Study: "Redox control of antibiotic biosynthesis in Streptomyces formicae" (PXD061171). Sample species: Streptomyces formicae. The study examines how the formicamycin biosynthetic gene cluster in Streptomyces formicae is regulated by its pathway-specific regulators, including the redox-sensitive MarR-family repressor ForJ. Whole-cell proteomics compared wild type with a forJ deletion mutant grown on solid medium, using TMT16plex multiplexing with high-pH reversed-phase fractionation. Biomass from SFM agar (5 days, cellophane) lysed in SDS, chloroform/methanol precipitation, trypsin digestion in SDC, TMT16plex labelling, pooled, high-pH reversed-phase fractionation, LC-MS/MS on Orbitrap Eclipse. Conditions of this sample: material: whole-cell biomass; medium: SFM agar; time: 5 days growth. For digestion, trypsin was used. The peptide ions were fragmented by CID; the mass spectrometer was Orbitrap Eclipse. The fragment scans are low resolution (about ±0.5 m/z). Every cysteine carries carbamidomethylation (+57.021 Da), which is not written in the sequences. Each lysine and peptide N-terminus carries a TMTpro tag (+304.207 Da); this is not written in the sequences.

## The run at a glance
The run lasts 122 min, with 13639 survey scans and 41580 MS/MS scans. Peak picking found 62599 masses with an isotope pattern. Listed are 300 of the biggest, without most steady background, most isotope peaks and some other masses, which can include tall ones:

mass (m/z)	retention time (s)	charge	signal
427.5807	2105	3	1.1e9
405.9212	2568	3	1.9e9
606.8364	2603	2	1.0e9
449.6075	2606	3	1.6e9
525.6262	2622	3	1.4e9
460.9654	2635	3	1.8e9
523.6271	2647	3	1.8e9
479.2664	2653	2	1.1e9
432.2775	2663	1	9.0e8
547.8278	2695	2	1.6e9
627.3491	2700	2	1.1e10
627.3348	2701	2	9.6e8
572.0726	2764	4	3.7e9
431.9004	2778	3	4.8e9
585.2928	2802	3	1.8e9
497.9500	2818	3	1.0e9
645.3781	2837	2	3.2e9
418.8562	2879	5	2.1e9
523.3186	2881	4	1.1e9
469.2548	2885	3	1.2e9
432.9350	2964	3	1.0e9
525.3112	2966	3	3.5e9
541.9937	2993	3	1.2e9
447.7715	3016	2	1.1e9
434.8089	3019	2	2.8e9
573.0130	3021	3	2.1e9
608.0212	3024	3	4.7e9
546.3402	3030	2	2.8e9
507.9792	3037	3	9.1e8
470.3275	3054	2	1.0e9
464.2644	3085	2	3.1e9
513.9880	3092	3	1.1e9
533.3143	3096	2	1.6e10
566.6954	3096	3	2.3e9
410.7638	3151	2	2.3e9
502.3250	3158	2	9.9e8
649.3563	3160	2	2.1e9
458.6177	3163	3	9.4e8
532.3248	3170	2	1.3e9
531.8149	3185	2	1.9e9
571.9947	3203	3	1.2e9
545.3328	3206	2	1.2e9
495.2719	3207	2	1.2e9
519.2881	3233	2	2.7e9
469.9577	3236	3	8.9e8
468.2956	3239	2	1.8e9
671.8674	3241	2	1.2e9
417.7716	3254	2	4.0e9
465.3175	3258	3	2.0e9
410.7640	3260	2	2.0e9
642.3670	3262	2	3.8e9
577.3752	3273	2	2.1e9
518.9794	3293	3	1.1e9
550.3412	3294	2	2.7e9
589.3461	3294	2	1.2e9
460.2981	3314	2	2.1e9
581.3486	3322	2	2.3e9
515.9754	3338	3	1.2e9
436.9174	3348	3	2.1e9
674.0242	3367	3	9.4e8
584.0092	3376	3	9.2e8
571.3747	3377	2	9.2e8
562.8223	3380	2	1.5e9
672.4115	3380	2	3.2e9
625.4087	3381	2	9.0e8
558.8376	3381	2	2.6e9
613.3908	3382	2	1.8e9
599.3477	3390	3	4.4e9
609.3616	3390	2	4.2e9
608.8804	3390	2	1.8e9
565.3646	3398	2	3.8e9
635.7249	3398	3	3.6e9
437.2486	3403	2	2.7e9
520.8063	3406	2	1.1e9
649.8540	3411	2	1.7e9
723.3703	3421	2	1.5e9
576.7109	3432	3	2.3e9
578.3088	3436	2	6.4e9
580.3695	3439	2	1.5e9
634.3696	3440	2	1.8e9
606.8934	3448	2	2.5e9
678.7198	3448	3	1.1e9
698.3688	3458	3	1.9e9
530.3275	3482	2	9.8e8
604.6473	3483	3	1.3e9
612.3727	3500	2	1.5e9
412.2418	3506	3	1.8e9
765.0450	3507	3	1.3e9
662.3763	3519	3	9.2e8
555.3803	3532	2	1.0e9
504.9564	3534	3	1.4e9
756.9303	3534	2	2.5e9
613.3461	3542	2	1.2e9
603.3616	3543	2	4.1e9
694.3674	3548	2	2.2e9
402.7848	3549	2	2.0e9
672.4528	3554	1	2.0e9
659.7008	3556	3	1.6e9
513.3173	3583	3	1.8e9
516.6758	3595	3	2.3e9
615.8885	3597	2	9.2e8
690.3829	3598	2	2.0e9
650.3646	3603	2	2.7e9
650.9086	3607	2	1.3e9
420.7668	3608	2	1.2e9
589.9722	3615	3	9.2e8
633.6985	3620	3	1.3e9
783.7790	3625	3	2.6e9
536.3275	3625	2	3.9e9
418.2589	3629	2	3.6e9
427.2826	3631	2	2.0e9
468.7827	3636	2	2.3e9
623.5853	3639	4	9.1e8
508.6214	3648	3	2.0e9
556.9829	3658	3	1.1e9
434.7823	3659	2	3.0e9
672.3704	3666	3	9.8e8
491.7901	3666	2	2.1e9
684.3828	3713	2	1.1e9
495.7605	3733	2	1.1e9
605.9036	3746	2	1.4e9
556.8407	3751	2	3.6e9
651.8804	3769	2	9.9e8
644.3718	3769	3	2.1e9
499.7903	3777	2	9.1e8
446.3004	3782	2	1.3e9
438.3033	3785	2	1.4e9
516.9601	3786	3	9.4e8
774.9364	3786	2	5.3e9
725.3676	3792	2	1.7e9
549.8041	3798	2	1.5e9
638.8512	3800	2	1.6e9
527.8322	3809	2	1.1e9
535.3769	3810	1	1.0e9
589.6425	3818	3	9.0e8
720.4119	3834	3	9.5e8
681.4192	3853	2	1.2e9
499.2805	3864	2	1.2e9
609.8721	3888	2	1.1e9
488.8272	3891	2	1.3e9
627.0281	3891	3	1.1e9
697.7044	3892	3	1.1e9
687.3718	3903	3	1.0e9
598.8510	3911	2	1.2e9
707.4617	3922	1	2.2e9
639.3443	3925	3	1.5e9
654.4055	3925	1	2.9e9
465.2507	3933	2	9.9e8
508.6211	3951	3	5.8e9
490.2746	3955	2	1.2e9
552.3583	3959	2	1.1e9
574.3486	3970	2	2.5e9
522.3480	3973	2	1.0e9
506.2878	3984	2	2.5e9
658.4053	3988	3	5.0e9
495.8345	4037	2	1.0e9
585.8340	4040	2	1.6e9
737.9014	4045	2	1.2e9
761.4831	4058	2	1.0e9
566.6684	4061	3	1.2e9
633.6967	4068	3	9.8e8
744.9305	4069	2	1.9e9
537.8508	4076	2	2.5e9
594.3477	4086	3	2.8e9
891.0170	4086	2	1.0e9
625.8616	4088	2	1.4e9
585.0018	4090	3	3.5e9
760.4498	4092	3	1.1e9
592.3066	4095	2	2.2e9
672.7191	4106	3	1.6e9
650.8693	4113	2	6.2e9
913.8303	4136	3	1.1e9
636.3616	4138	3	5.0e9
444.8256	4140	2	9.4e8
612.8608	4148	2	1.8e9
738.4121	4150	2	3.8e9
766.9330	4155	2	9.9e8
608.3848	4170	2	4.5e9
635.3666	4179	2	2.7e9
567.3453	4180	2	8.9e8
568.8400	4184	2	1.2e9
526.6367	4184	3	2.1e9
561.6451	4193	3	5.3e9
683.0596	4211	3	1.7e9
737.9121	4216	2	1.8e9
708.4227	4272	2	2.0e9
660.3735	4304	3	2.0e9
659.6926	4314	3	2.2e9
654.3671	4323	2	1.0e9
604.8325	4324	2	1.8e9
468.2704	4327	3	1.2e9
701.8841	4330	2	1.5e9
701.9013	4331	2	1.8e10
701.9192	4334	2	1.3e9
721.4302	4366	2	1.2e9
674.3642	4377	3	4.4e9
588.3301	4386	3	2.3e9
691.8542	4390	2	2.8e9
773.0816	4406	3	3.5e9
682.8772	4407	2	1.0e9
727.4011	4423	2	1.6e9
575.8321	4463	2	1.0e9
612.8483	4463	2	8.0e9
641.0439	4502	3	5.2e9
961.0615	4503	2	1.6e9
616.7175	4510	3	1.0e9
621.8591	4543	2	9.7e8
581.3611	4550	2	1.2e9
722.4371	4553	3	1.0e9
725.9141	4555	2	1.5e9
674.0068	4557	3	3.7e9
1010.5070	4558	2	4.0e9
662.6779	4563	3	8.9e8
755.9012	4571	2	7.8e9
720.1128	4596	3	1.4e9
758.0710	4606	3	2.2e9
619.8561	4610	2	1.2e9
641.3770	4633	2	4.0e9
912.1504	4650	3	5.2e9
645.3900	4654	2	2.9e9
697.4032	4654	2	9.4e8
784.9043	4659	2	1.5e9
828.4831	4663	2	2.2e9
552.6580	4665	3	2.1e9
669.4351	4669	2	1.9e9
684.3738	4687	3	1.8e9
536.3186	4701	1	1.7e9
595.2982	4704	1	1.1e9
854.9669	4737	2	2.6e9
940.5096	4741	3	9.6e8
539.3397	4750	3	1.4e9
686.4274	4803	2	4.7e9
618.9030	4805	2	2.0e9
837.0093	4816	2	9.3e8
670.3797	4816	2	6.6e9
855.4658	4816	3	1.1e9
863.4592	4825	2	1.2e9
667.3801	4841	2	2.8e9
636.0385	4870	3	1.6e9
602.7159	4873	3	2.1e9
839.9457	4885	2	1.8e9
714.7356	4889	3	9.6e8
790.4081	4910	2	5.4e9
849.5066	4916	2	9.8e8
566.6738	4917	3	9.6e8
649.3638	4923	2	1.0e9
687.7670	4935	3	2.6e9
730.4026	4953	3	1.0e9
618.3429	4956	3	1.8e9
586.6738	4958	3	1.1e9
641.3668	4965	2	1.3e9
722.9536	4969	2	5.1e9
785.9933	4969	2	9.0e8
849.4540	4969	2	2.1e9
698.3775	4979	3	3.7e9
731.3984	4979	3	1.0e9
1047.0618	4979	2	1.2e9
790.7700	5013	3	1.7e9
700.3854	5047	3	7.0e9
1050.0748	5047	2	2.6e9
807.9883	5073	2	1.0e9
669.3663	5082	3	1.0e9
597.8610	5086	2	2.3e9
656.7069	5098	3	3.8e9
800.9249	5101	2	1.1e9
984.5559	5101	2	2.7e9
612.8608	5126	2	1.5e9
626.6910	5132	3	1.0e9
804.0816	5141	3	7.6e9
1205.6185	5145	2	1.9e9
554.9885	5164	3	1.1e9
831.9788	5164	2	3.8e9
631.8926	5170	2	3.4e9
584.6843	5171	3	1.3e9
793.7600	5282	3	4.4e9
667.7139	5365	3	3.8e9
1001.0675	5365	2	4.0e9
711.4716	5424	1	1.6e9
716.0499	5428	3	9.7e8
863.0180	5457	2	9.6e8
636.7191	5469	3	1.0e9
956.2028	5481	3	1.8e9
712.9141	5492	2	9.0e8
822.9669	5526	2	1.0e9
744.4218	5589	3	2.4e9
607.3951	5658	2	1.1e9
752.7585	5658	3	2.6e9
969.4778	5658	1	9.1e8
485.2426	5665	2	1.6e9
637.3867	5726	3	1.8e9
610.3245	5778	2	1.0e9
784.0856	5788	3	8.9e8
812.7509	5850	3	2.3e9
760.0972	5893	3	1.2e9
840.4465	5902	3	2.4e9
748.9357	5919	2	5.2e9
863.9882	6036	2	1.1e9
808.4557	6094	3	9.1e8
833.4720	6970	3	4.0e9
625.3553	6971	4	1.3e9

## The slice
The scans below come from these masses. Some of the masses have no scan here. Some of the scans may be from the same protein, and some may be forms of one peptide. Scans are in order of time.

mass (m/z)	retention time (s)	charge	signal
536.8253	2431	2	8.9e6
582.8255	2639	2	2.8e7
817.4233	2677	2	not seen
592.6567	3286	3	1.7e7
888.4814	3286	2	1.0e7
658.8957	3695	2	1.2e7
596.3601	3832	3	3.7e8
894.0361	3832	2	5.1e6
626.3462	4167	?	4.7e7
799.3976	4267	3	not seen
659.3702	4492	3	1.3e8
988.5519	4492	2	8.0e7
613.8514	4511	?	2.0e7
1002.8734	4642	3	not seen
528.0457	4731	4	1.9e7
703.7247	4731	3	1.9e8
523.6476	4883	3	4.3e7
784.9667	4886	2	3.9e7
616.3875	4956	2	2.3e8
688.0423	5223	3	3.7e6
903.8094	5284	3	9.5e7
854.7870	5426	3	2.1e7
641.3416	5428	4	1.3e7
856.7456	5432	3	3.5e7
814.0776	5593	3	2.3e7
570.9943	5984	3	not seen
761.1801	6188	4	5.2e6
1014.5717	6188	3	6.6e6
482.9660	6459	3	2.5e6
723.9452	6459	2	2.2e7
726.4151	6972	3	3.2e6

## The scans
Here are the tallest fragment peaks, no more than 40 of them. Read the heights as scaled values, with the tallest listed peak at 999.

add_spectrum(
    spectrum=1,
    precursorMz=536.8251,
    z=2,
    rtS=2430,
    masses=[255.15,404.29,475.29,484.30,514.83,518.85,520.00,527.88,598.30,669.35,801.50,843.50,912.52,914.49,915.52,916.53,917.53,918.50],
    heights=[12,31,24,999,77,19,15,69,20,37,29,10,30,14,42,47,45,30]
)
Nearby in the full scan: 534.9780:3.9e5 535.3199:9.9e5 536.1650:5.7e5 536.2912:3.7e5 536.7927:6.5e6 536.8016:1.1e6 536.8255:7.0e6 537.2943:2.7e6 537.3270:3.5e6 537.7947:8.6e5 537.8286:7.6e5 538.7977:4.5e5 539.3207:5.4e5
Proposed sequence: VAPGATPR
Assignment confidence: 0.65
Not ruled out: n/a
Source protein: Tricorn protease homolog (KY5_2665c, A0A291Q885), if the peptide is right
Ion assignments:
* 255.15 = y2-NH3
* 404.29 = b1
* 475.29 = b2
* 484.30 = y5-NH3
* 527.88 = precursor-H2O^2
* 598.30 = y6
* 669.35 = y7
* 801.50 = b6

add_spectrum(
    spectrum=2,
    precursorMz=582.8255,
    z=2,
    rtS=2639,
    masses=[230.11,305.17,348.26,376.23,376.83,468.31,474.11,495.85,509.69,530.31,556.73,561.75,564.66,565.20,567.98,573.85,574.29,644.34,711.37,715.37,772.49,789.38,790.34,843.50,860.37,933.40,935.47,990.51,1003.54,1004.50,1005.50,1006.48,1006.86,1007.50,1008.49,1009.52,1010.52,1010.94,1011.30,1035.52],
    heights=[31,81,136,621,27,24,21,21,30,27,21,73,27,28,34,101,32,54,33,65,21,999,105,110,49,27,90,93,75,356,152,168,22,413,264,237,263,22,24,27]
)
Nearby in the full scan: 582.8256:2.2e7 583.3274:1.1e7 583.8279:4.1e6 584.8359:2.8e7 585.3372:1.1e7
Proposed sequence: APGGGAQFR
Assignment confidence: 0.99
Not ruled out: n/a
Source protein: histidine kinase (KY5_1393c, A0A291Q3V4)
Ion assignments:
* 305.17 = y2-NH3
* 348.26 = a1
* 376.23 = b1
* 530.31 = b3
* 573.85 = precursor-H2O^2
* 644.34 = b5
* 715.37 = b6
* 789.38 = y8
* 790.34 = y8 isotope
* 843.50 = b7
* 990.51 = b8

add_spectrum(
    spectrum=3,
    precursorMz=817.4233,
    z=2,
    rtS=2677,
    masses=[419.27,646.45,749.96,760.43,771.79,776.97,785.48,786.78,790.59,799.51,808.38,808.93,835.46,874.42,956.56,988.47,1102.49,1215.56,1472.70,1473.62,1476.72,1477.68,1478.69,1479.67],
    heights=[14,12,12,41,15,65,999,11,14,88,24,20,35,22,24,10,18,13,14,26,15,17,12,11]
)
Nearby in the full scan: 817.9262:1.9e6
Proposed sequence: NINNPVGM[Oxidation]GGGQR
Assignment confidence: 0.90
Not ruled out: n/a
Source protein: Uncharacterized protein (KY5_6638, A0A291QJH4)
Ion assignments:
* 419.27 = b1
* 760.43 = b4
* 808.38 = precursor-H2O^2
* 874.42 = y9
* 956.56 = b6

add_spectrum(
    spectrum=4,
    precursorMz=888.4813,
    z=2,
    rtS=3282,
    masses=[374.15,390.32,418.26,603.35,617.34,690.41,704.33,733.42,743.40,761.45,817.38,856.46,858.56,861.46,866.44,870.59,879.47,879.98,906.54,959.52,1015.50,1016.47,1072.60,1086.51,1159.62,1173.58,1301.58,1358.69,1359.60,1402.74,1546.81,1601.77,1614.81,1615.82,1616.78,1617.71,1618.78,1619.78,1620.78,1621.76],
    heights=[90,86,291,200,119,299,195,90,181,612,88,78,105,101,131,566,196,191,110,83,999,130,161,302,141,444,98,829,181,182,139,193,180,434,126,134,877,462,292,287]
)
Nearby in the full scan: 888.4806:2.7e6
Proposed sequence: LGQSAPTLSGGEAQR
Assignment confidence: 0.99
Not ruled out: n/a
Source protein: UvrABC system protein A (uvrA, A0A291Q5X3)
Ion assignments:
* 374.15 = y3
* 390.32 = a1
* 418.26 = b1
* 603.35 = b3
* 617.34 = y6
* 690.41 = b4
* 704.33 = y7
* 733.42 = a5
* 743.40 = b5-H2O
* 761.45 = b5
* 817.38 = y8
* 858.56 = b6
* 879.47 = precursor-H2O^2
* 959.52 = b7
* 1015.50 = y10
* 1016.47 = y10 isotope
* 1072.60 = b8
* 1086.51 = y11
* 1159.62 = b9
* 1173.58 = y12
* 1301.58 = y13
* 1358.69 = y14
* 1359.60 = y14 isotope
* 1402.74 = b12
* 1601.77 = b14

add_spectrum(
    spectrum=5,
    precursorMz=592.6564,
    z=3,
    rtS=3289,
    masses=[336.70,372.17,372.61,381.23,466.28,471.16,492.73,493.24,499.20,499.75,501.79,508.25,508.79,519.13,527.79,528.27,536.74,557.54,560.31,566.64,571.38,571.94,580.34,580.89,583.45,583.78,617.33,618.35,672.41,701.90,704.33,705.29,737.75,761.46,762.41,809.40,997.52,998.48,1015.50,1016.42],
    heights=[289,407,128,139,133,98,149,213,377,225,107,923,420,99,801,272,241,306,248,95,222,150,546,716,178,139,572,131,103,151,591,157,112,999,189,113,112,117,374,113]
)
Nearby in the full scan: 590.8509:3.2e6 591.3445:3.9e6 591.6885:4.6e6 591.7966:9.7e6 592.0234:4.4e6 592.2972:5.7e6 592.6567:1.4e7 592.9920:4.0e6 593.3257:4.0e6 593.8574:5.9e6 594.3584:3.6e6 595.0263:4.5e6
Same neutral mass as scan 4, in a different charge state and at about the same time. Recurring here: scan 4's b5, y6, y7 and y10.
Proposed sequence: LGQSAPTLSGGEAQR
Assignment confidence: 0.90
Not ruled out: n/a
Source protein: UvrABC system protein A (uvrA, A0A291Q5X3)
Ion assignments:
* 508.25 = y10^2
* 527.79 = b8-H2O^2
* 536.74 = b8^2
* 560.31 = y5
* 571.38 = b9-H2O^2
* 580.34 = b9^2
* 617.33 = y6
* 618.35 = y6 isotope
* 672.41 = b4-H2O
* 701.90 = b12^2
* 704.33 = y7
* 705.29 = y7 isotope
* 737.75 = b13^2
* 761.46 = b5
* 762.41 = b5 isotope
* 997.52 = y10-H2O
* 998.48 = y10-NH3
* 1015.50 = y10
* 1016.42 = y10 isotope

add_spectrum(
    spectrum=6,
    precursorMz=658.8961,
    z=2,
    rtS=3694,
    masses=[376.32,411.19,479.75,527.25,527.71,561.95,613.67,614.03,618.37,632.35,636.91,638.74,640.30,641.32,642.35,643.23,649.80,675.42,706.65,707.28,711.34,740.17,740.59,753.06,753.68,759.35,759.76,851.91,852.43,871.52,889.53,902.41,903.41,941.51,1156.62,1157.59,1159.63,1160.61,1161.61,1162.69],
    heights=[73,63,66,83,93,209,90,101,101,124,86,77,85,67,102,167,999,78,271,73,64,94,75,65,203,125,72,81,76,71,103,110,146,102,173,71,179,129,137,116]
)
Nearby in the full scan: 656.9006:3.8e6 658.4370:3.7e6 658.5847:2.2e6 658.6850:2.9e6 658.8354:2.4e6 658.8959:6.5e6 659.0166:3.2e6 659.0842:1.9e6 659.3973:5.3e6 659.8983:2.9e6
Proposed sequence: AAVETLPGVR
Assignment confidence: 0.90
Not ruled out: n/a
Source protein: Asp23/Gls24 family envelope stress response protein (KY5_6524, A0A291QIY6)
Ion assignments:
* 376.32 = b1
* 411.19 = y4-NH3
* 642.35 = y6
* 649.80 = precursor-H2O^2
* 675.42 = b4
* 852.43 = y8-H2O
* 871.52 = b6-H2O
* 889.53 = b6
* 941.51 = y9

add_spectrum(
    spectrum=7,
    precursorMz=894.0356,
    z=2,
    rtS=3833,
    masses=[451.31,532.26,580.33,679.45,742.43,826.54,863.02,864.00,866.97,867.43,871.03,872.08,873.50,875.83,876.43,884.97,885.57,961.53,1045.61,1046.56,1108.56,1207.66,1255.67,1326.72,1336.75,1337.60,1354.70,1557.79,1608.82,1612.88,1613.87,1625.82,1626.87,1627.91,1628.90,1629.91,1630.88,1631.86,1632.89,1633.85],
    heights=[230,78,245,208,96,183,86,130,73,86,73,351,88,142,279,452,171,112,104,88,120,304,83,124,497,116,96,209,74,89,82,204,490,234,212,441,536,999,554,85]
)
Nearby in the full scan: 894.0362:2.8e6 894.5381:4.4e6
Proposed sequence: RGTGATLFVEK
Assignment confidence: 0.99
Not ruled out: n/a
Source protein: phosphoenolpyruvate--glycerone phosphotransferase (KY5_0811, A0A291Q277)
Ion assignments:
* 451.31 = y1
* 580.33 = y2
* 679.45 = y3
* 826.54 = y4
* 884.97 = precursor-H2O^2
* 961.53 = b7
* 1108.56 = b8
* 1207.66 = b9
* 1326.72 = y10
* 1336.75 = b10
* 1337.60 = b10 isotope

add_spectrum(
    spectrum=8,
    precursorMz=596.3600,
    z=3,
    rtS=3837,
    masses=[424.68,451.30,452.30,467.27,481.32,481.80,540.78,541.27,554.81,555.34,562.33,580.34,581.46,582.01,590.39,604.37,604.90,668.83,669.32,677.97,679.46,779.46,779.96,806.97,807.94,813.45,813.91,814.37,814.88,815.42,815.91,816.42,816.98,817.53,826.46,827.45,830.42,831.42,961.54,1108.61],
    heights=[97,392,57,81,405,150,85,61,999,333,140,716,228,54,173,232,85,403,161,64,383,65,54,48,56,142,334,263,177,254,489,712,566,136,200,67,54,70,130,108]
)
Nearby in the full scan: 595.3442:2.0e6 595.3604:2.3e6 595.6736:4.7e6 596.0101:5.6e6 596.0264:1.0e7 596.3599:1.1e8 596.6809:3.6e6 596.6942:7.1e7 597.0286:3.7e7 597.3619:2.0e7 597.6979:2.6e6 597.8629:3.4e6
The same neutral mass as scan 7, at another charge and at about the same time. The peaks in common include scan 7's b7, b8, y1, y2, y3 and y4.
Proposed sequence: RGTGATLFVEK
Assignment confidence: 0.99
Not ruled out: n/a
Source protein: phosphoenolpyruvate--glycerone phosphotransferase (KY5_0811, A0A291Q277)
Ion assignments:
* 424.68 = b6^2
* 451.30 = y1
* 452.30 = y1 isotope
* 481.32 = b7^2
* 554.81 = b8^2
* 562.33 = y2-H2O
* 580.34 = y2
* 581.46 = y2 isotope
* 590.39 = precursor-H2O^3
* 604.37 = b9^2
* 668.83 = b10^2
* 679.46 = y3
* 826.46 = y4
* 827.45 = y4 isotope
* 830.42 = b6-H2O
* 831.42 = b6-NH3
* 961.54 = b7
* 1108.61 = b8

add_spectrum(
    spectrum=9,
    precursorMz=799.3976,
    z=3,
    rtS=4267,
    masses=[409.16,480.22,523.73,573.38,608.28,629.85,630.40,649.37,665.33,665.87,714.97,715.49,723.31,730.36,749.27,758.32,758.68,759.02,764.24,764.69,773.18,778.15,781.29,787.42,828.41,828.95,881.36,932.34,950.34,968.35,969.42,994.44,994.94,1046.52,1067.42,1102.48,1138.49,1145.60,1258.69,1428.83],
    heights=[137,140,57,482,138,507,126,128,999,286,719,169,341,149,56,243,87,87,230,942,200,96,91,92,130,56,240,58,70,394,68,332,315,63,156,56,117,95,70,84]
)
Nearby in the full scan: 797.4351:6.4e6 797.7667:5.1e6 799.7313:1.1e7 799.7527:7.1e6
Proposed sequence: GWTPDGQVLAVSSADQASM[Oxidation]R
Assignment confidence: 0.99
Not ruled out: n/a
Source protein: Tricorn protease homolog (KY5_2665c, A0A291Q885)
Ion assignments:
* 409.16 = y3
* 480.22 = y4
* 523.73 = b7^2
* 573.38 = b8^2
* 608.28 = y5
* 629.85 = b9^2
* 649.37 = b3
* 665.33 = b10^2
* 714.97 = b11^2
* 723.31 = y6
* 749.27 = b12-H2O^2
* 758.32 = b12^2
* 828.41 = b14-H2O^2
* 881.36 = y8
* 950.34 = y9-H2O
* 968.35 = y9
* 969.42 = y9 isotope
* 994.44 = b17^2
* 1046.52 = b7
* 1067.42 = y10
* 1102.48 = b19-H2O^2
* 1138.49 = y11
* 1145.60 = b8
* 1258.69 = b9
* 1428.83 = b11

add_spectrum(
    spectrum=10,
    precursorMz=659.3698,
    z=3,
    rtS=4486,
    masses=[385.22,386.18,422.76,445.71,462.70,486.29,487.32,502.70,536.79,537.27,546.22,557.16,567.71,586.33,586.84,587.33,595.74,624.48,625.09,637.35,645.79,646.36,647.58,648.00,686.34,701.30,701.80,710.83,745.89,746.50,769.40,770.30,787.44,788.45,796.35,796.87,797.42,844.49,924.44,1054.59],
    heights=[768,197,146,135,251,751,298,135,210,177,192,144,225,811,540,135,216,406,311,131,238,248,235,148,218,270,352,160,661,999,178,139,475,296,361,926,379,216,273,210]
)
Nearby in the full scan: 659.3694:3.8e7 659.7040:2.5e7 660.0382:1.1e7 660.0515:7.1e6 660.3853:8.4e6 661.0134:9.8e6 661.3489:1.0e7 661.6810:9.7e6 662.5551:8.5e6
Proposed sequence: LANTADLSVTEATPLR
Assignment confidence: 0.90
Not ruled out: n/a
Source protein: Tricorn protease homolog (KY5_2665c, A0A291Q885)
Ion assignments:
* 385.22 = y3
* 386.18 = y3 isotope
* 486.29 = y4
* 536.79 = b8-H2O^2
* 546.22 = b8^2
* 557.16 = y5
* 586.33 = b9-H2O^2 or b3-NH3
* 595.74 = b9^2
* 646.36 = b10^2
* 686.34 = y6
* 710.83 = b11^2
* 745.89 = b12^2
* 769.40 = y7-H2O
* 787.44 = y7
* 788.45 = y7 isotope
* 796.87 = b13^2

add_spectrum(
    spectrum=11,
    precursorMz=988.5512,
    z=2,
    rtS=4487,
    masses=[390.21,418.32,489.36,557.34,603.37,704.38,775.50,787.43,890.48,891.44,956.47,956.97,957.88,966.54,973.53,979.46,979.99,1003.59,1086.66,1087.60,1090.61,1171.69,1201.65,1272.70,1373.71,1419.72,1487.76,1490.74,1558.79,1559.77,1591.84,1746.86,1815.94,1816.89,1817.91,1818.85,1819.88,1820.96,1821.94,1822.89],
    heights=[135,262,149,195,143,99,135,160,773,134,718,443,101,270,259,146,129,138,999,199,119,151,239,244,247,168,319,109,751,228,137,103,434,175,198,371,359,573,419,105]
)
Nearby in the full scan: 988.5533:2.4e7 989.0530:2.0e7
Proposed sequence: LANTADLSVTEATPLR
Assignment confidence: 0.99
Not ruled out: n/a
Source protein: Tricorn protease homolog (KY5_2665c, A0A291Q885)
Ion assignments:
* 390.21 = a1
* 418.32 = b1
* 489.36 = b2
* 557.34 = y5
* 603.37 = b3
* 704.38 = b4
* 775.50 = b5
* 787.43 = y7
* 890.48 = b6
* 891.44 = b6 isotope
* 956.47 = y9-NH3
* 973.53 = y9
* 979.46 = precursor-H2O^2
* 1003.59 = b7
* 1086.66 = y10
* 1087.60 = y10 isotope
* 1090.61 = b8
* 1171.69 = b9-H2O
* 1201.65 = y11
* 1272.70 = y12
* 1373.71 = y13
* 1419.72 = b11
* 1487.76 = y14
* 1490.74 = b12
* 1558.79 = y15
* 1559.77 = y15 isotope
* 1591.84 = b13

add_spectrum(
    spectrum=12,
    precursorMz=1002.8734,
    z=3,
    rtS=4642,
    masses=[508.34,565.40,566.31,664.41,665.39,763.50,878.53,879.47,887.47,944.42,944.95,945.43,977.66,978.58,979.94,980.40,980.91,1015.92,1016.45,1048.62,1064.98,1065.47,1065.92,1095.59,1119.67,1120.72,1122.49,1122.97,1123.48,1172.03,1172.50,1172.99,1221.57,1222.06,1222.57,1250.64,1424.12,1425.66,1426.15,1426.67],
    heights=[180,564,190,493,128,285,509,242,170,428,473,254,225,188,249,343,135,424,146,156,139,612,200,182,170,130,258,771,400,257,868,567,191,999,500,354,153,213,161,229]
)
Proposed sequence: KDNEPYSCGLDAAVDVVGGK
Assignment confidence: 0.90
Not ruled out: n/a
Source protein: Transcriptional regulator, HxlR family (KY5_5149, A0A291QF72)
Ion assignments:
* 508.34 = y2
* 565.40 = y3
* 566.31 = y3 isotope
* 664.41 = y4
* 665.39 = y4 isotope
* 763.50 = y5
* 878.53 = y6
* 879.47 = y6 isotope
* 944.95 = b11^2
* 977.66 = y7
* 980.40 = b12^2
* 1015.92 = b13^2
* 1048.62 = y8
* 1065.47 = b14^2
* 1095.59 = b4
* 1119.67 = y9
* 1120.72 = y9 isotope
* 1122.97 = b15^2
* 1172.50 = b16^2
* 1222.06 = b17^2
* 1425.66 = b7-NH3

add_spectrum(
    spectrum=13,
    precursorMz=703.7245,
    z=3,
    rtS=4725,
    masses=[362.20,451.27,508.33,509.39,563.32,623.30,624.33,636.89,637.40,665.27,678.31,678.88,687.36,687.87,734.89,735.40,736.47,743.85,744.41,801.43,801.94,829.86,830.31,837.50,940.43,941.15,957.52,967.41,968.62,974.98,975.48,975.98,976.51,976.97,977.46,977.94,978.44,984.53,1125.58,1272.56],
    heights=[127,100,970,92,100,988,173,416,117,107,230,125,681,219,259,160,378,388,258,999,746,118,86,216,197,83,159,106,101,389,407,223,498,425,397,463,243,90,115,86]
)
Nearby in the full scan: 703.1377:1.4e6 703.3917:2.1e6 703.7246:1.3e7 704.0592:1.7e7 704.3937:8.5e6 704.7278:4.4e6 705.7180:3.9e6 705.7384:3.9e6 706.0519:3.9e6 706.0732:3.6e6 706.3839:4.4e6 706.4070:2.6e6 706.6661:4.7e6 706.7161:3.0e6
Proposed sequence: FRDYAPAFTLDGK
Assignment confidence: 0.99
Not ruled out: n/a
Source protein: Tricorn protease homolog (KY5_2665c, A0A291Q885)
Ion assignments:
* 362.20 = b3^2
* 451.27 = y1
* 508.33 = y2
* 509.39 = y2 isotope
* 563.32 = b7^2
* 623.30 = y3
* 624.33 = y3 isotope
* 636.89 = b8^2
* 678.31 = b9-H2O^2
* 687.36 = b9^2
* 734.89 = b10-H2O^2
* 736.47 = y4
* 743.85 = b10^2
* 801.43 = b11^2
* 830.31 = b12^2
* 837.50 = y5
* 940.43 = b5-NH3
* 957.52 = b5
* 984.53 = y6
* 1125.58 = b7
* 1272.56 = b8

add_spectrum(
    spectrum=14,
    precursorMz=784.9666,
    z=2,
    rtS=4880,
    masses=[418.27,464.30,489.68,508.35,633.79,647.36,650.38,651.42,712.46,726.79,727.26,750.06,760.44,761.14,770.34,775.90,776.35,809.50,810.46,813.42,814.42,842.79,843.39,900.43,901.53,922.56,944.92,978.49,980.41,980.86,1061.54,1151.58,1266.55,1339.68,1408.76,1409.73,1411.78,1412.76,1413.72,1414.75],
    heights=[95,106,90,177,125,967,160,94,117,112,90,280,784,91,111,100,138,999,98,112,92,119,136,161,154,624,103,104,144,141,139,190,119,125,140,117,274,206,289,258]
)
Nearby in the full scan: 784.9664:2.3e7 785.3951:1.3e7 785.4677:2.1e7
Proposed sequence: LNDLPGFGK
Assignment confidence: 0.99
Not ruled out: n/a
Source protein: HhH-GPD domain-containing protein (KY5_3917c, A0A291QBV4)
Ion assignments:
* 418.27 = b1
* 508.35 = y2
* 647.36 = b3
* 712.46 = y4
* 760.44 = b4
* 775.90 = precursor-H2O^2
* 809.50 = y5
* 810.46 = y5 isotope
* 922.56 = y6
* 1061.54 = b7
* 1151.58 = y8

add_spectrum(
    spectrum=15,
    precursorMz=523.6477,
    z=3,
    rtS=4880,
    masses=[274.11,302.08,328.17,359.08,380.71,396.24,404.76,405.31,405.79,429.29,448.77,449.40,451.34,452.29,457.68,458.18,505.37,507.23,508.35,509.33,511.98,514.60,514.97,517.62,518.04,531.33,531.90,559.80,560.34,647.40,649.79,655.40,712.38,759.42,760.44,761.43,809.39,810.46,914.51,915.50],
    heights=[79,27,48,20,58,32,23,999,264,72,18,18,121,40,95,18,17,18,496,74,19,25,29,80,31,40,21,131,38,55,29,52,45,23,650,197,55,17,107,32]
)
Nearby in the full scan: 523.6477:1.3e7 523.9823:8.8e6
The same neutral mass as scan 14, in a different charge state and at about the same time. The peaks in common include that scan's b3, b4, y2, y4 and y5.
Proposed sequence: LNDLPGFGK
Assignment confidence: 0.99
Not ruled out: n/a
Source protein: HhH-GPD domain-containing protein (KY5_3917c, A0A291QBV4)
Ion assignments:
* 328.17 = y3^2
* 380.71 = b4^2
* 405.31 = y5^2
* 429.29 = b5^2
* 451.34 = y1
* 452.29 = y1 isotope
* 457.68 = b6^2
* 508.35 = y2
* 509.33 = y2 isotope
* 517.62 = precursor-H2O^3
* 531.33 = b7^2
* 559.80 = b8^2
* 647.40 = b3
* 655.40 = y3
* 712.38 = y4
* 760.44 = b4
* 761.43 = b4 isotope
* 809.39 = y5
* 810.46 = y5 isotope
* 914.51 = b6
* 915.50 = b6 isotope

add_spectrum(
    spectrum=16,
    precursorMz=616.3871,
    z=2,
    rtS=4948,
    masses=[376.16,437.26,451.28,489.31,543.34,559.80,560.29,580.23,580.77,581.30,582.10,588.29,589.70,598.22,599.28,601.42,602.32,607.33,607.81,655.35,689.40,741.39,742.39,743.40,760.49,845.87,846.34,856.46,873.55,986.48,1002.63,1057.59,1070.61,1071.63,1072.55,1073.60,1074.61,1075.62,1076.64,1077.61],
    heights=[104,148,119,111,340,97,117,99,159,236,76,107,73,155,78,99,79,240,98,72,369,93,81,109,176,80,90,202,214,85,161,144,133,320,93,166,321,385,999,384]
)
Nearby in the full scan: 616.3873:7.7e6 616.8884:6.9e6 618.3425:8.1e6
Proposed sequence: ALAEALLAR
Assignment confidence: 0.99
Not ruled out: n/a
Source protein: Serine hydroxymethyltransferase (glyA, A0A291QEP3)
Ion assignments:
* 376.16 = b1
* 489.31 = b2
* 543.34 = y5
* 560.29 = b3
* 607.33 = precursor-H2O^2
* 655.35 = y6-NH3
* 689.40 = b4
* 743.40 = y7
* 760.49 = b5
* 856.46 = y8
* 873.55 = b6
* 986.48 = b7
* 1057.59 = b8

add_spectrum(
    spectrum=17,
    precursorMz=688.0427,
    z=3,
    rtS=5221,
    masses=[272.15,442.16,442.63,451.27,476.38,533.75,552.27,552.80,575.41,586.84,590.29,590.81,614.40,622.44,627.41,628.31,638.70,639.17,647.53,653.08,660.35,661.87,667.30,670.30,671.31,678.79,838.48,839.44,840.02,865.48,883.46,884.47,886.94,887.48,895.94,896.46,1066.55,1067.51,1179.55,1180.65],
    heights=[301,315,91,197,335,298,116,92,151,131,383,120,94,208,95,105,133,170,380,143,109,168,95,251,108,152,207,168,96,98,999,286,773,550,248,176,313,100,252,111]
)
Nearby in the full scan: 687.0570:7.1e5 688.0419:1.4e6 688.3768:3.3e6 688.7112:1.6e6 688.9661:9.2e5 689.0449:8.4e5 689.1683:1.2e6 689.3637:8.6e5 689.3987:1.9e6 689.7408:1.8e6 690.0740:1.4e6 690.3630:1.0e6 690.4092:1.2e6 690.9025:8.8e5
Proposed sequence: FAVTDIDLPDGQTIPR
Assignment confidence: 0.99
Not ruled out: n/a
Source protein: Putative cytochrome P450 hydroxylase (KY5_8070c, A0A291QNC6)
Ion assignments:
* 272.15 = y2
* 442.16 = y8^2
* 476.38 = b6^2
* 533.75 = b7^2
* 590.29 = b8^2
* 614.40 = y5
* 622.44 = b3
* 639.17 = b9^2
* 670.30 = y12^2
* 838.48 = b5
* 865.48 = y8-H2O
* 883.46 = y8
* 884.47 = y8 isotope
* 886.94 = b14-H2O^2
* 895.94 = b14^2
* 1066.55 = b7
* 1067.51 = b7 isotope
* 1179.55 = b8
* 1180.65 = b8 isotope

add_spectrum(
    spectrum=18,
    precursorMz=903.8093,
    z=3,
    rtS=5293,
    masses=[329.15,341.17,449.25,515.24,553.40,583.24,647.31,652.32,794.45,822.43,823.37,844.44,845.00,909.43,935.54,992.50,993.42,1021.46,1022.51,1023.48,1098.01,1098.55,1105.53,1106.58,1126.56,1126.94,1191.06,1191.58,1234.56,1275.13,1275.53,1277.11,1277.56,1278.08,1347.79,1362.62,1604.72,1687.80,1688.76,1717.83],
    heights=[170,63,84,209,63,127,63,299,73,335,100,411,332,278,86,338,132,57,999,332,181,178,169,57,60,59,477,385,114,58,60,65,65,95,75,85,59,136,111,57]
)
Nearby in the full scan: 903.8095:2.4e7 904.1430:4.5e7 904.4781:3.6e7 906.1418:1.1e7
Proposed sequence: GSPTFDLPGGELELGIGIHGEPGR
Assignment confidence: 0.99
Not ruled out: n/a
Source protein: phosphoenolpyruvate--glycerone phosphotransferase (KY5_0811, A0A291Q277)
Ion assignments:
* 329.15 = y3
* 449.25 = b2
* 515.24 = y5
* 553.40 = y11^2
* 647.31 = b4
* 652.32 = y6
* 794.45 = b5
* 822.43 = y8
* 823.37 = y8 isotope
* 844.44 = y17^2
* 909.43 = b6
* 935.54 = y9
* 992.50 = y10
* 993.42 = y10 isotope
* 1022.51 = b7
* 1023.48 = b7 isotope
* 1098.01 = b19^2
* 1105.53 = y11
* 1106.58 = y11 isotope
* 1126.56 = b20^2
* 1191.06 = b21^2
* 1234.56 = y12
* 1347.79 = y13
* 1362.62 = b11
* 1604.72 = b13
* 1687.80 = y17
* 1688.76 = y17 isotope
* 1717.83 = b14

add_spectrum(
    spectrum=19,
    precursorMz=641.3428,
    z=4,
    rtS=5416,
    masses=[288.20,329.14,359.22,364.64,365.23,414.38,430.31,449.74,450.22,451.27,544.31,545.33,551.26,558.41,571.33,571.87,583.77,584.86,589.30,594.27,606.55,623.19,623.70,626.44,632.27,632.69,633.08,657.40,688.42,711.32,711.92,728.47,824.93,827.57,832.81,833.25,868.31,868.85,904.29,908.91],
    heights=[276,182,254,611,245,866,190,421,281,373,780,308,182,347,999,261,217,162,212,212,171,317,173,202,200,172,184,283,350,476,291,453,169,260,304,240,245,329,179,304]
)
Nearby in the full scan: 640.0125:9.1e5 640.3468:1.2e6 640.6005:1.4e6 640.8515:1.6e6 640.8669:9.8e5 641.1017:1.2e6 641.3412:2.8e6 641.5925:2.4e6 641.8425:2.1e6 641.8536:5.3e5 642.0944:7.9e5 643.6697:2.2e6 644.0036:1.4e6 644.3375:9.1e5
Proposed sequence: GPVVAVANEFSGSDGDIVNAAIR
Assignment confidence: 0.99
Not ruled out: n/a
Source protein: Tricorn protease homolog (KY5_2665c, A0A291Q885)
Ion assignments:
* 288.20 = y2
* 359.22 = y3
* 430.31 = y4
* 544.31 = y5
* 545.33 = y5 isotope
* 558.41 = b3
* 594.27 = y12^2
* 657.40 = b4
* 688.42 = b11^2
* 711.32 = y14^2
* 728.47 = b5
* 827.57 = b6
* 832.81 = y16^2
* 868.85 = y17^2
* 904.29 = b16^2

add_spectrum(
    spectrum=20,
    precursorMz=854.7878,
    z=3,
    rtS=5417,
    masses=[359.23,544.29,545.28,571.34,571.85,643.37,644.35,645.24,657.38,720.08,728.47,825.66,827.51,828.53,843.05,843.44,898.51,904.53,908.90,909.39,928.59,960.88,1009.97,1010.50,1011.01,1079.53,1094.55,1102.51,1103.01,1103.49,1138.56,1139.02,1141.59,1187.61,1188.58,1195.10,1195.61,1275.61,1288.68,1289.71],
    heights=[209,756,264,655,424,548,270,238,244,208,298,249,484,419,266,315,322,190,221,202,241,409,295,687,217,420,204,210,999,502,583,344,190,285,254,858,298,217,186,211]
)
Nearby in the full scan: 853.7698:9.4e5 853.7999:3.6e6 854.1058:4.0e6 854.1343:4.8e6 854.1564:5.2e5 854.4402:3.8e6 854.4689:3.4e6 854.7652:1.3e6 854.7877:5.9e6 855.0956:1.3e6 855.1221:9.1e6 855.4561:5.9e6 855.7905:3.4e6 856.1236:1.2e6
Same neutral mass as scan 19, at another charge and at about the same time. Shared peaks include scan 19's b4, b5, b6, y3 and y5.
Proposed sequence: GPVVAVANEFSGSDGDIVNAAIR
Assignment confidence: 0.99
Not ruled out: n/a
Source protein: Tricorn protease homolog (KY5_2665c, A0A291Q885)
Ion assignments:
* 359.23 = y3
* 544.29 = y5
* 545.28 = y5 isotope
* 571.34 = b9^2
* 643.37 = y6
* 644.35 = y6 isotope
* 657.38 = b4
* 728.47 = b5
* 827.51 = b6
* 898.51 = b7
* 908.90 = y18-H2O^2
* 928.59 = y9
* 960.88 = b17^2
* 1010.50 = b18^2
* 1103.01 = b20^2
* 1138.56 = b21^2
* 1141.59 = b9
* 1187.61 = y12
* 1188.58 = y12 isotope
* 1195.10 = b22^2
* 1288.68 = b10

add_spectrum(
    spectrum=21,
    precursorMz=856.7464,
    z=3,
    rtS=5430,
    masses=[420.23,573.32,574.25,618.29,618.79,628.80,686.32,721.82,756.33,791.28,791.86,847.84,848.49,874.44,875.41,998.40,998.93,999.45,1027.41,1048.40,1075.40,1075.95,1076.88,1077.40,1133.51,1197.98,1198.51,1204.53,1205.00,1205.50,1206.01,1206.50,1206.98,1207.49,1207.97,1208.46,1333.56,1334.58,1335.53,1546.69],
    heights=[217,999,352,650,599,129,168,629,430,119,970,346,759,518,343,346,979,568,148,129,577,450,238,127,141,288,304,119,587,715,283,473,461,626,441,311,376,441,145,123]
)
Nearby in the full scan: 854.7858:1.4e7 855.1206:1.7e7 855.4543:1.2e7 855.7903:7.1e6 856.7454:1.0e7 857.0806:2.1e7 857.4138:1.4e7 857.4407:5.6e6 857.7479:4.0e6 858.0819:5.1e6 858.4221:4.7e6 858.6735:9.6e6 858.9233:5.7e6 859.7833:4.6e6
Proposed sequence: DNFWRPDMGGVDWDGVLER
Assignment confidence: 0.90
Not ruled out: n/a
Source protein: Tricorn protease homolog (KY5_2665c, A0A291Q885)
Ion assignments:
* 420.23 = b1
* 573.32 = y5
* 574.25 = y5 isotope
* 618.29 = b7^2
* 847.84 = b12^2
* 874.44 = y7
* 875.41 = y7 isotope
* 998.93 = b14^2
* 1027.41 = b15^2
* 1075.40 = y18^2
* 1133.51 = b17^2
* 1197.98 = b18^2
* 1333.56 = y12

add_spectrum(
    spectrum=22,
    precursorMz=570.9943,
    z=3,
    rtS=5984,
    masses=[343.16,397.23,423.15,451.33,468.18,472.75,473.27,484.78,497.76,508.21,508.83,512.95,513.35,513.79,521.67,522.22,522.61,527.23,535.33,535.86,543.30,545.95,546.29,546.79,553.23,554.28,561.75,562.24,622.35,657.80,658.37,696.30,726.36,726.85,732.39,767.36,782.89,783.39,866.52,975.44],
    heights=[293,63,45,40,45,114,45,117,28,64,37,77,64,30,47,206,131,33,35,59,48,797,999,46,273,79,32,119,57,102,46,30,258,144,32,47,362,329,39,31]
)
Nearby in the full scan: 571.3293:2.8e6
Proposed sequence: EAGAVLVADIAHIAG
Assignment confidence: 0.90
Not ruled out: n/a
Source protein: Serine hydroxymethyltransferase (glyA, A0A291QEP3)
Ion assignments:
* 397.23 = y4
* 468.18 = y5
* 472.75 = b7^2
* 562.24 = b3
* 622.35 = b10^2
* 657.80 = b11^2
* 696.30 = y7
* 726.36 = b12^2
* 732.39 = b5
* 767.36 = y8
* 782.89 = b13^2
* 866.52 = y9

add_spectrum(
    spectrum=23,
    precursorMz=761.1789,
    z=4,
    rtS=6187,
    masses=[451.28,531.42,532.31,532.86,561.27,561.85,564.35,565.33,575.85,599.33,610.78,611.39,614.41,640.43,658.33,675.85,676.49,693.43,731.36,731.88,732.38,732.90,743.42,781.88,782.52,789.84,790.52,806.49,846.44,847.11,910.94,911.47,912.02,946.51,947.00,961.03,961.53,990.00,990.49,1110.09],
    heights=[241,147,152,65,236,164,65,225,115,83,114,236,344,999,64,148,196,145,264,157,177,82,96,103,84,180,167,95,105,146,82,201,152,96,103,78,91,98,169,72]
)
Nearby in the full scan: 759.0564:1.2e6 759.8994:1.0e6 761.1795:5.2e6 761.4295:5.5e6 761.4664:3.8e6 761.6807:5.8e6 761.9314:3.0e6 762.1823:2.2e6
Proposed sequence: LIPSENYVSTAVLEASGTVLQNK
Assignment confidence: 0.99
Not ruled out: n/a
Source protein: Serine hydroxymethyltransferase (glyA, A0A291QEP3)
Ion assignments:
* 451.28 = y1
* 531.42 = b2
* 532.31 = y7^2
* 565.33 = y2
* 575.85 = y8^2
* 675.85 = y10^2
* 693.43 = y3
* 781.88 = y12^2
* 789.84 = b12^2
* 806.49 = y4
* 846.44 = b13^2
* 910.94 = b14^2
* 947.00 = b15^2
* 961.53 = y16^2
* 990.49 = b16^2

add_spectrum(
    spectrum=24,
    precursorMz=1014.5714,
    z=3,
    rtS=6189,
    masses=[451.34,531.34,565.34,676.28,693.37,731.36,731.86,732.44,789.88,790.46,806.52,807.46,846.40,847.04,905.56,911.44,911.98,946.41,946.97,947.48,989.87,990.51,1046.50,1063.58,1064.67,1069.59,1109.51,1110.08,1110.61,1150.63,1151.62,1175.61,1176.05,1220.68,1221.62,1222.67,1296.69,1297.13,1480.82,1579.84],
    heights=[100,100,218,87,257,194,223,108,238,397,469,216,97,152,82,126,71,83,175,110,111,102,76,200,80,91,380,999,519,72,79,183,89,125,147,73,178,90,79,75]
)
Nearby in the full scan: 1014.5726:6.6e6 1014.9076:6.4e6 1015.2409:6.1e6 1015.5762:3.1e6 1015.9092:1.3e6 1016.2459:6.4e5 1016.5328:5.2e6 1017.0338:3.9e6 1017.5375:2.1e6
Same neutral mass as scan 23, at another charge and at about the same time. The peaks in common include scan 23's b2, b12^2, b13^2, b15^2, y1, y2, y3 and y4.
Proposed sequence: LIPSENYVSTAVLEASGTVLQNK
Assignment confidence: 0.99
Not ruled out: n/a
Source protein: Serine hydroxymethyltransferase (glyA, A0A291QEP3)
Ion assignments:
* 451.34 = y1
* 531.34 = b2
* 565.34 = y2
* 676.28 = y3-NH3 or y10^2
* 693.37 = y3
* 731.36 = b11-H2O^2
* 789.88 = b12^2
* 806.52 = y4
* 807.46 = y4 isotope
* 846.40 = b13^2
* 905.56 = y5
* 911.98 = y15^2
* 946.97 = b15^2
* 989.87 = b16^2
* 1046.50 = y7-NH3
* 1063.58 = y7
* 1064.67 = y7 isotope
* 1110.08 = b19-H2O^2
* 1150.63 = y8
* 1175.61 = b20^2
* 1220.68 = b8
* 1221.62 = y9
* 1222.67 = y9 isotope
* 1296.69 = b22^2

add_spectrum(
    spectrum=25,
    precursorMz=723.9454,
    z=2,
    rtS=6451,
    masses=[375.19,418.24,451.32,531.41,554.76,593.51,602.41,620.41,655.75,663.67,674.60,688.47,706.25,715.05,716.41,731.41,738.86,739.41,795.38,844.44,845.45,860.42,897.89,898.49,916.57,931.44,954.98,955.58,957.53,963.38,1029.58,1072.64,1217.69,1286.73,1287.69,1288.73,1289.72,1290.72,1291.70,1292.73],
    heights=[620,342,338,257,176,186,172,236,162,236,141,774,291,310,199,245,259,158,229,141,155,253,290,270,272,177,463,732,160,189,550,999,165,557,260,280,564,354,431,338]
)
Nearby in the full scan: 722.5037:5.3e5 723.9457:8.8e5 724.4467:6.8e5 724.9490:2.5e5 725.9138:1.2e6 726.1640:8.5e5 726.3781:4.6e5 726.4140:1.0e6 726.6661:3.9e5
Proposed sequence: LIAELLDISR
Assignment confidence: 0.99
Not ruled out: n/a
Source protein: histidine kinase (KY5_1393c, A0A291Q3V4)
Ion assignments:
* 375.19 = y3
* 418.24 = b1
* 531.41 = b2
* 602.41 = b3
* 715.05 = precursor-H2O^2
* 716.41 = y6
* 731.41 = b4
* 844.44 = b5
* 845.45 = y7
* 898.49 = y8-H2O
* 916.57 = y8
* 957.53 = b6
* 1029.58 = y9
* 1072.64 = b7

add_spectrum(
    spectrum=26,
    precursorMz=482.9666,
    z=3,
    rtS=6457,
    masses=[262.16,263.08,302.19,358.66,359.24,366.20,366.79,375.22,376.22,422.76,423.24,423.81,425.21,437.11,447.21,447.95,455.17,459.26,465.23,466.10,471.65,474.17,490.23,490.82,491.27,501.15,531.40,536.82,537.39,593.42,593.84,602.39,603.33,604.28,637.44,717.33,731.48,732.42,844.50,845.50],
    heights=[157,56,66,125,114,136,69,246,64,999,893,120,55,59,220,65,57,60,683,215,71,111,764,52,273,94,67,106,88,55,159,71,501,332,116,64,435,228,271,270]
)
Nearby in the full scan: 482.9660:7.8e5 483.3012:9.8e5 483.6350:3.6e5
Same neutral mass as scan 25, at another charge and at about the same time. The peaks in common include that scan's b2, b3, b4, b5 and y3.
Proposed sequence: LIAELLDISR
Assignment confidence: 0.99
Not ruled out: n/a
Source protein: histidine kinase (KY5_1393c, A0A291Q3V4)
Ion assignments:
* 262.16 = y2
* 302.19 = y5^2
* 358.66 = y6^2
* 366.20 = b4^2
* 375.22 = y3
* 376.22 = y3 isotope
* 422.76 = b5^2
* 459.26 = y8^2
* 490.23 = y4
* 531.40 = b2
* 536.82 = b7^2
* 593.84 = b8^2
* 602.39 = b3
* 603.33 = y5
* 731.48 = b4
* 732.42 = b4 isotope
* 844.50 = b5

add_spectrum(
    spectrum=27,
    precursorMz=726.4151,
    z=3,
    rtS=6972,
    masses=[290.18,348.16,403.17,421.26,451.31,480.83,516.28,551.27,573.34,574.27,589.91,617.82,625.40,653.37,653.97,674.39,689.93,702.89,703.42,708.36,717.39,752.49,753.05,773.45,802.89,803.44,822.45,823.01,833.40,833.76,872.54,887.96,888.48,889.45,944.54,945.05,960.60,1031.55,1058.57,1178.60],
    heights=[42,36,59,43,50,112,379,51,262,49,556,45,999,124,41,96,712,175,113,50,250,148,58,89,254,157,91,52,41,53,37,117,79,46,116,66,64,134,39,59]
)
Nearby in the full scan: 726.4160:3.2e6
Proposed sequence: ITALSESIDAVVTGILDR
Assignment confidence: 0.99
Not ruled out: n/a
Source protein: Putative cytochrome P450 hydroxylase (KY5_8070c, A0A291QNC6)
Ion assignments:
* 290.18 = y2
* 403.17 = y3
* 516.28 = y4
* 573.34 = y5
* 574.27 = y5 isotope
* 617.82 = b9^2
* 653.37 = b10^2
* 674.39 = y6
* 702.89 = b11^2
* 703.42 = b4
* 752.49 = b12^2
* 773.45 = y7
* 802.89 = b13^2
* 822.45 = b14-H2O^2
* 872.54 = y8
* 887.96 = b15^2
* 944.54 = b16^2
* 1058.57 = y10

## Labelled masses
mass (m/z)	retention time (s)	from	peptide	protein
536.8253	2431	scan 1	VAPGATPR (uncertain)	Tricorn protease homolog (A0A291Q885), if the peptide is right
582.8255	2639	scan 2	APGGGAQFR	histidine kinase (A0A291Q3V4)
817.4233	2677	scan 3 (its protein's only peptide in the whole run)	NINNPVGM[Oxidation]GGGQR	Uncharacterized protein (A0A291QJH4) (rests on one peptide)
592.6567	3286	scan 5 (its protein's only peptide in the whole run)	LGQSAPTLSGGEAQR	uvrA (rests on one peptide)
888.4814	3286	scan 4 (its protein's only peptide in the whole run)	LGQSAPTLSGGEAQR	uvrA (rests on one peptide)
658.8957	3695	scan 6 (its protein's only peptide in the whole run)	AAVETLPGVR	Asp23/Gls24 family envelope stress response protein (A0A291QIY6) (rests on one peptide)
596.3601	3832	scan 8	RGTGATLFVEK	phosphoenolpyruvate--glycerone phosphotransferase (A0A291Q277)
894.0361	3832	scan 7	RGTGATLFVEK	phosphoenolpyruvate--glycerone phosphotransferase (A0A291Q277)
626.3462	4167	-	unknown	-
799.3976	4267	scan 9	GWTPDGQVLAVSSADQASM[Oxidation]R	Tricorn protease homolog (A0A291Q885)
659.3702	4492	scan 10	LANTADLSVTEATPLR	Tricorn protease homolog (A0A291Q885)
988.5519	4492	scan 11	LANTADLSVTEATPLR	Tricorn protease homolog (A0A291Q885)
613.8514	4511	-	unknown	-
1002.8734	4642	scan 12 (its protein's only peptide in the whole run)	KDNEPYSCGLDAAVDVVGGK	Transcriptional regulator, HxlR family (A0A291QF72) (rests on one peptide)
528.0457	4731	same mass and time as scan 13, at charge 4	FRDYAPAFTLDGK	Tricorn protease homolog (A0A291Q885)
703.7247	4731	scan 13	FRDYAPAFTLDGK	Tricorn protease homolog (A0A291Q885)
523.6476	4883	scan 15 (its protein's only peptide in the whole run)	LNDLPGFGK	HhH-GPD domain-containing protein (A0A291QBV4) (rests on one peptide)
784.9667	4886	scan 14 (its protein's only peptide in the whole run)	LNDLPGFGK	HhH-GPD domain-containing protein (A0A291QBV4) (rests on one peptide)
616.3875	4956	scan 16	ALAEALLAR	glyA
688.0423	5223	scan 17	FAVTDIDLPDGQTIPR	Putative cytochrome P450 hydroxylase (A0A291QNC6)
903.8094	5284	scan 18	GSPTFDLPGGELELGIGIHGEPGR	phosphoenolpyruvate--glycerone phosphotransferase (A0A291Q277)
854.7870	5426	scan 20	GPVVAVANEFSGSDGDIVNAAIR	Tricorn protease homolog (A0A291Q885)
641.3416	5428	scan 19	GPVVAVANEFSGSDGDIVNAAIR	Tricorn protease homolog (A0A291Q885)
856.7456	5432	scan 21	DNFWRPDMGGVDWDGVLER	Tricorn protease homolog (A0A291Q885)
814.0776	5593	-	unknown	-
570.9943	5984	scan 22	EAGAVLVADIAHIAG	glyA
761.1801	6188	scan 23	LIPSENYVSTAVLEASGTVLQNK	glyA
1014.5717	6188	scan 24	LIPSENYVSTAVLEASGTVLQNK	glyA
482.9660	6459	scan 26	LIAELLDISR	histidine kinase (A0A291Q3V4)
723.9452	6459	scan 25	LIAELLDISR	histidine kinase (A0A291Q3V4)
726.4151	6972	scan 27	ITALSESIDAVVTGILDR	Putative cytochrome P450 hydroxylase (A0A291QNC6)

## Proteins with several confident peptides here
- Scans 2, 25 and 26: 2 peptides of histidine kinase (KY5_1393c, A0A291Q3V4). These scans cover residues 205-214 and 360-368 of its 380 residues.
- Scans 7, 8 and 18: 2 peptides of phosphoenolpyruvate--glycerone phosphotransferase (KY5_0811, A0A291Q277). These scans cover residues 148-158 and 200-223 of its 330 residues.
- Scans 9, 10, 11, 13, 19, 20 and 21: 5 peptides of Tricorn protease homolog (KY5_2665c, A0A291Q885). These scans cover residues 97-116, 456-484, 698-716 and 955-977 of its 1075 residues. Scan 1 may belong here too.
- Scans 16, 22, 23 and 24: 3 peptides of Serine hydroxymethyltransferase (glyA, A0A291QEP3). These scans cover residues 42-64, 203-217 and 305-313 of its 431 residues.
- Scans 17 and 27: 2 peptides of Putative cytochrome P450 hydroxylase (KY5_8070c, A0A291QNC6). These scans cover residues 111-128 and 298-313 of its 413 residues.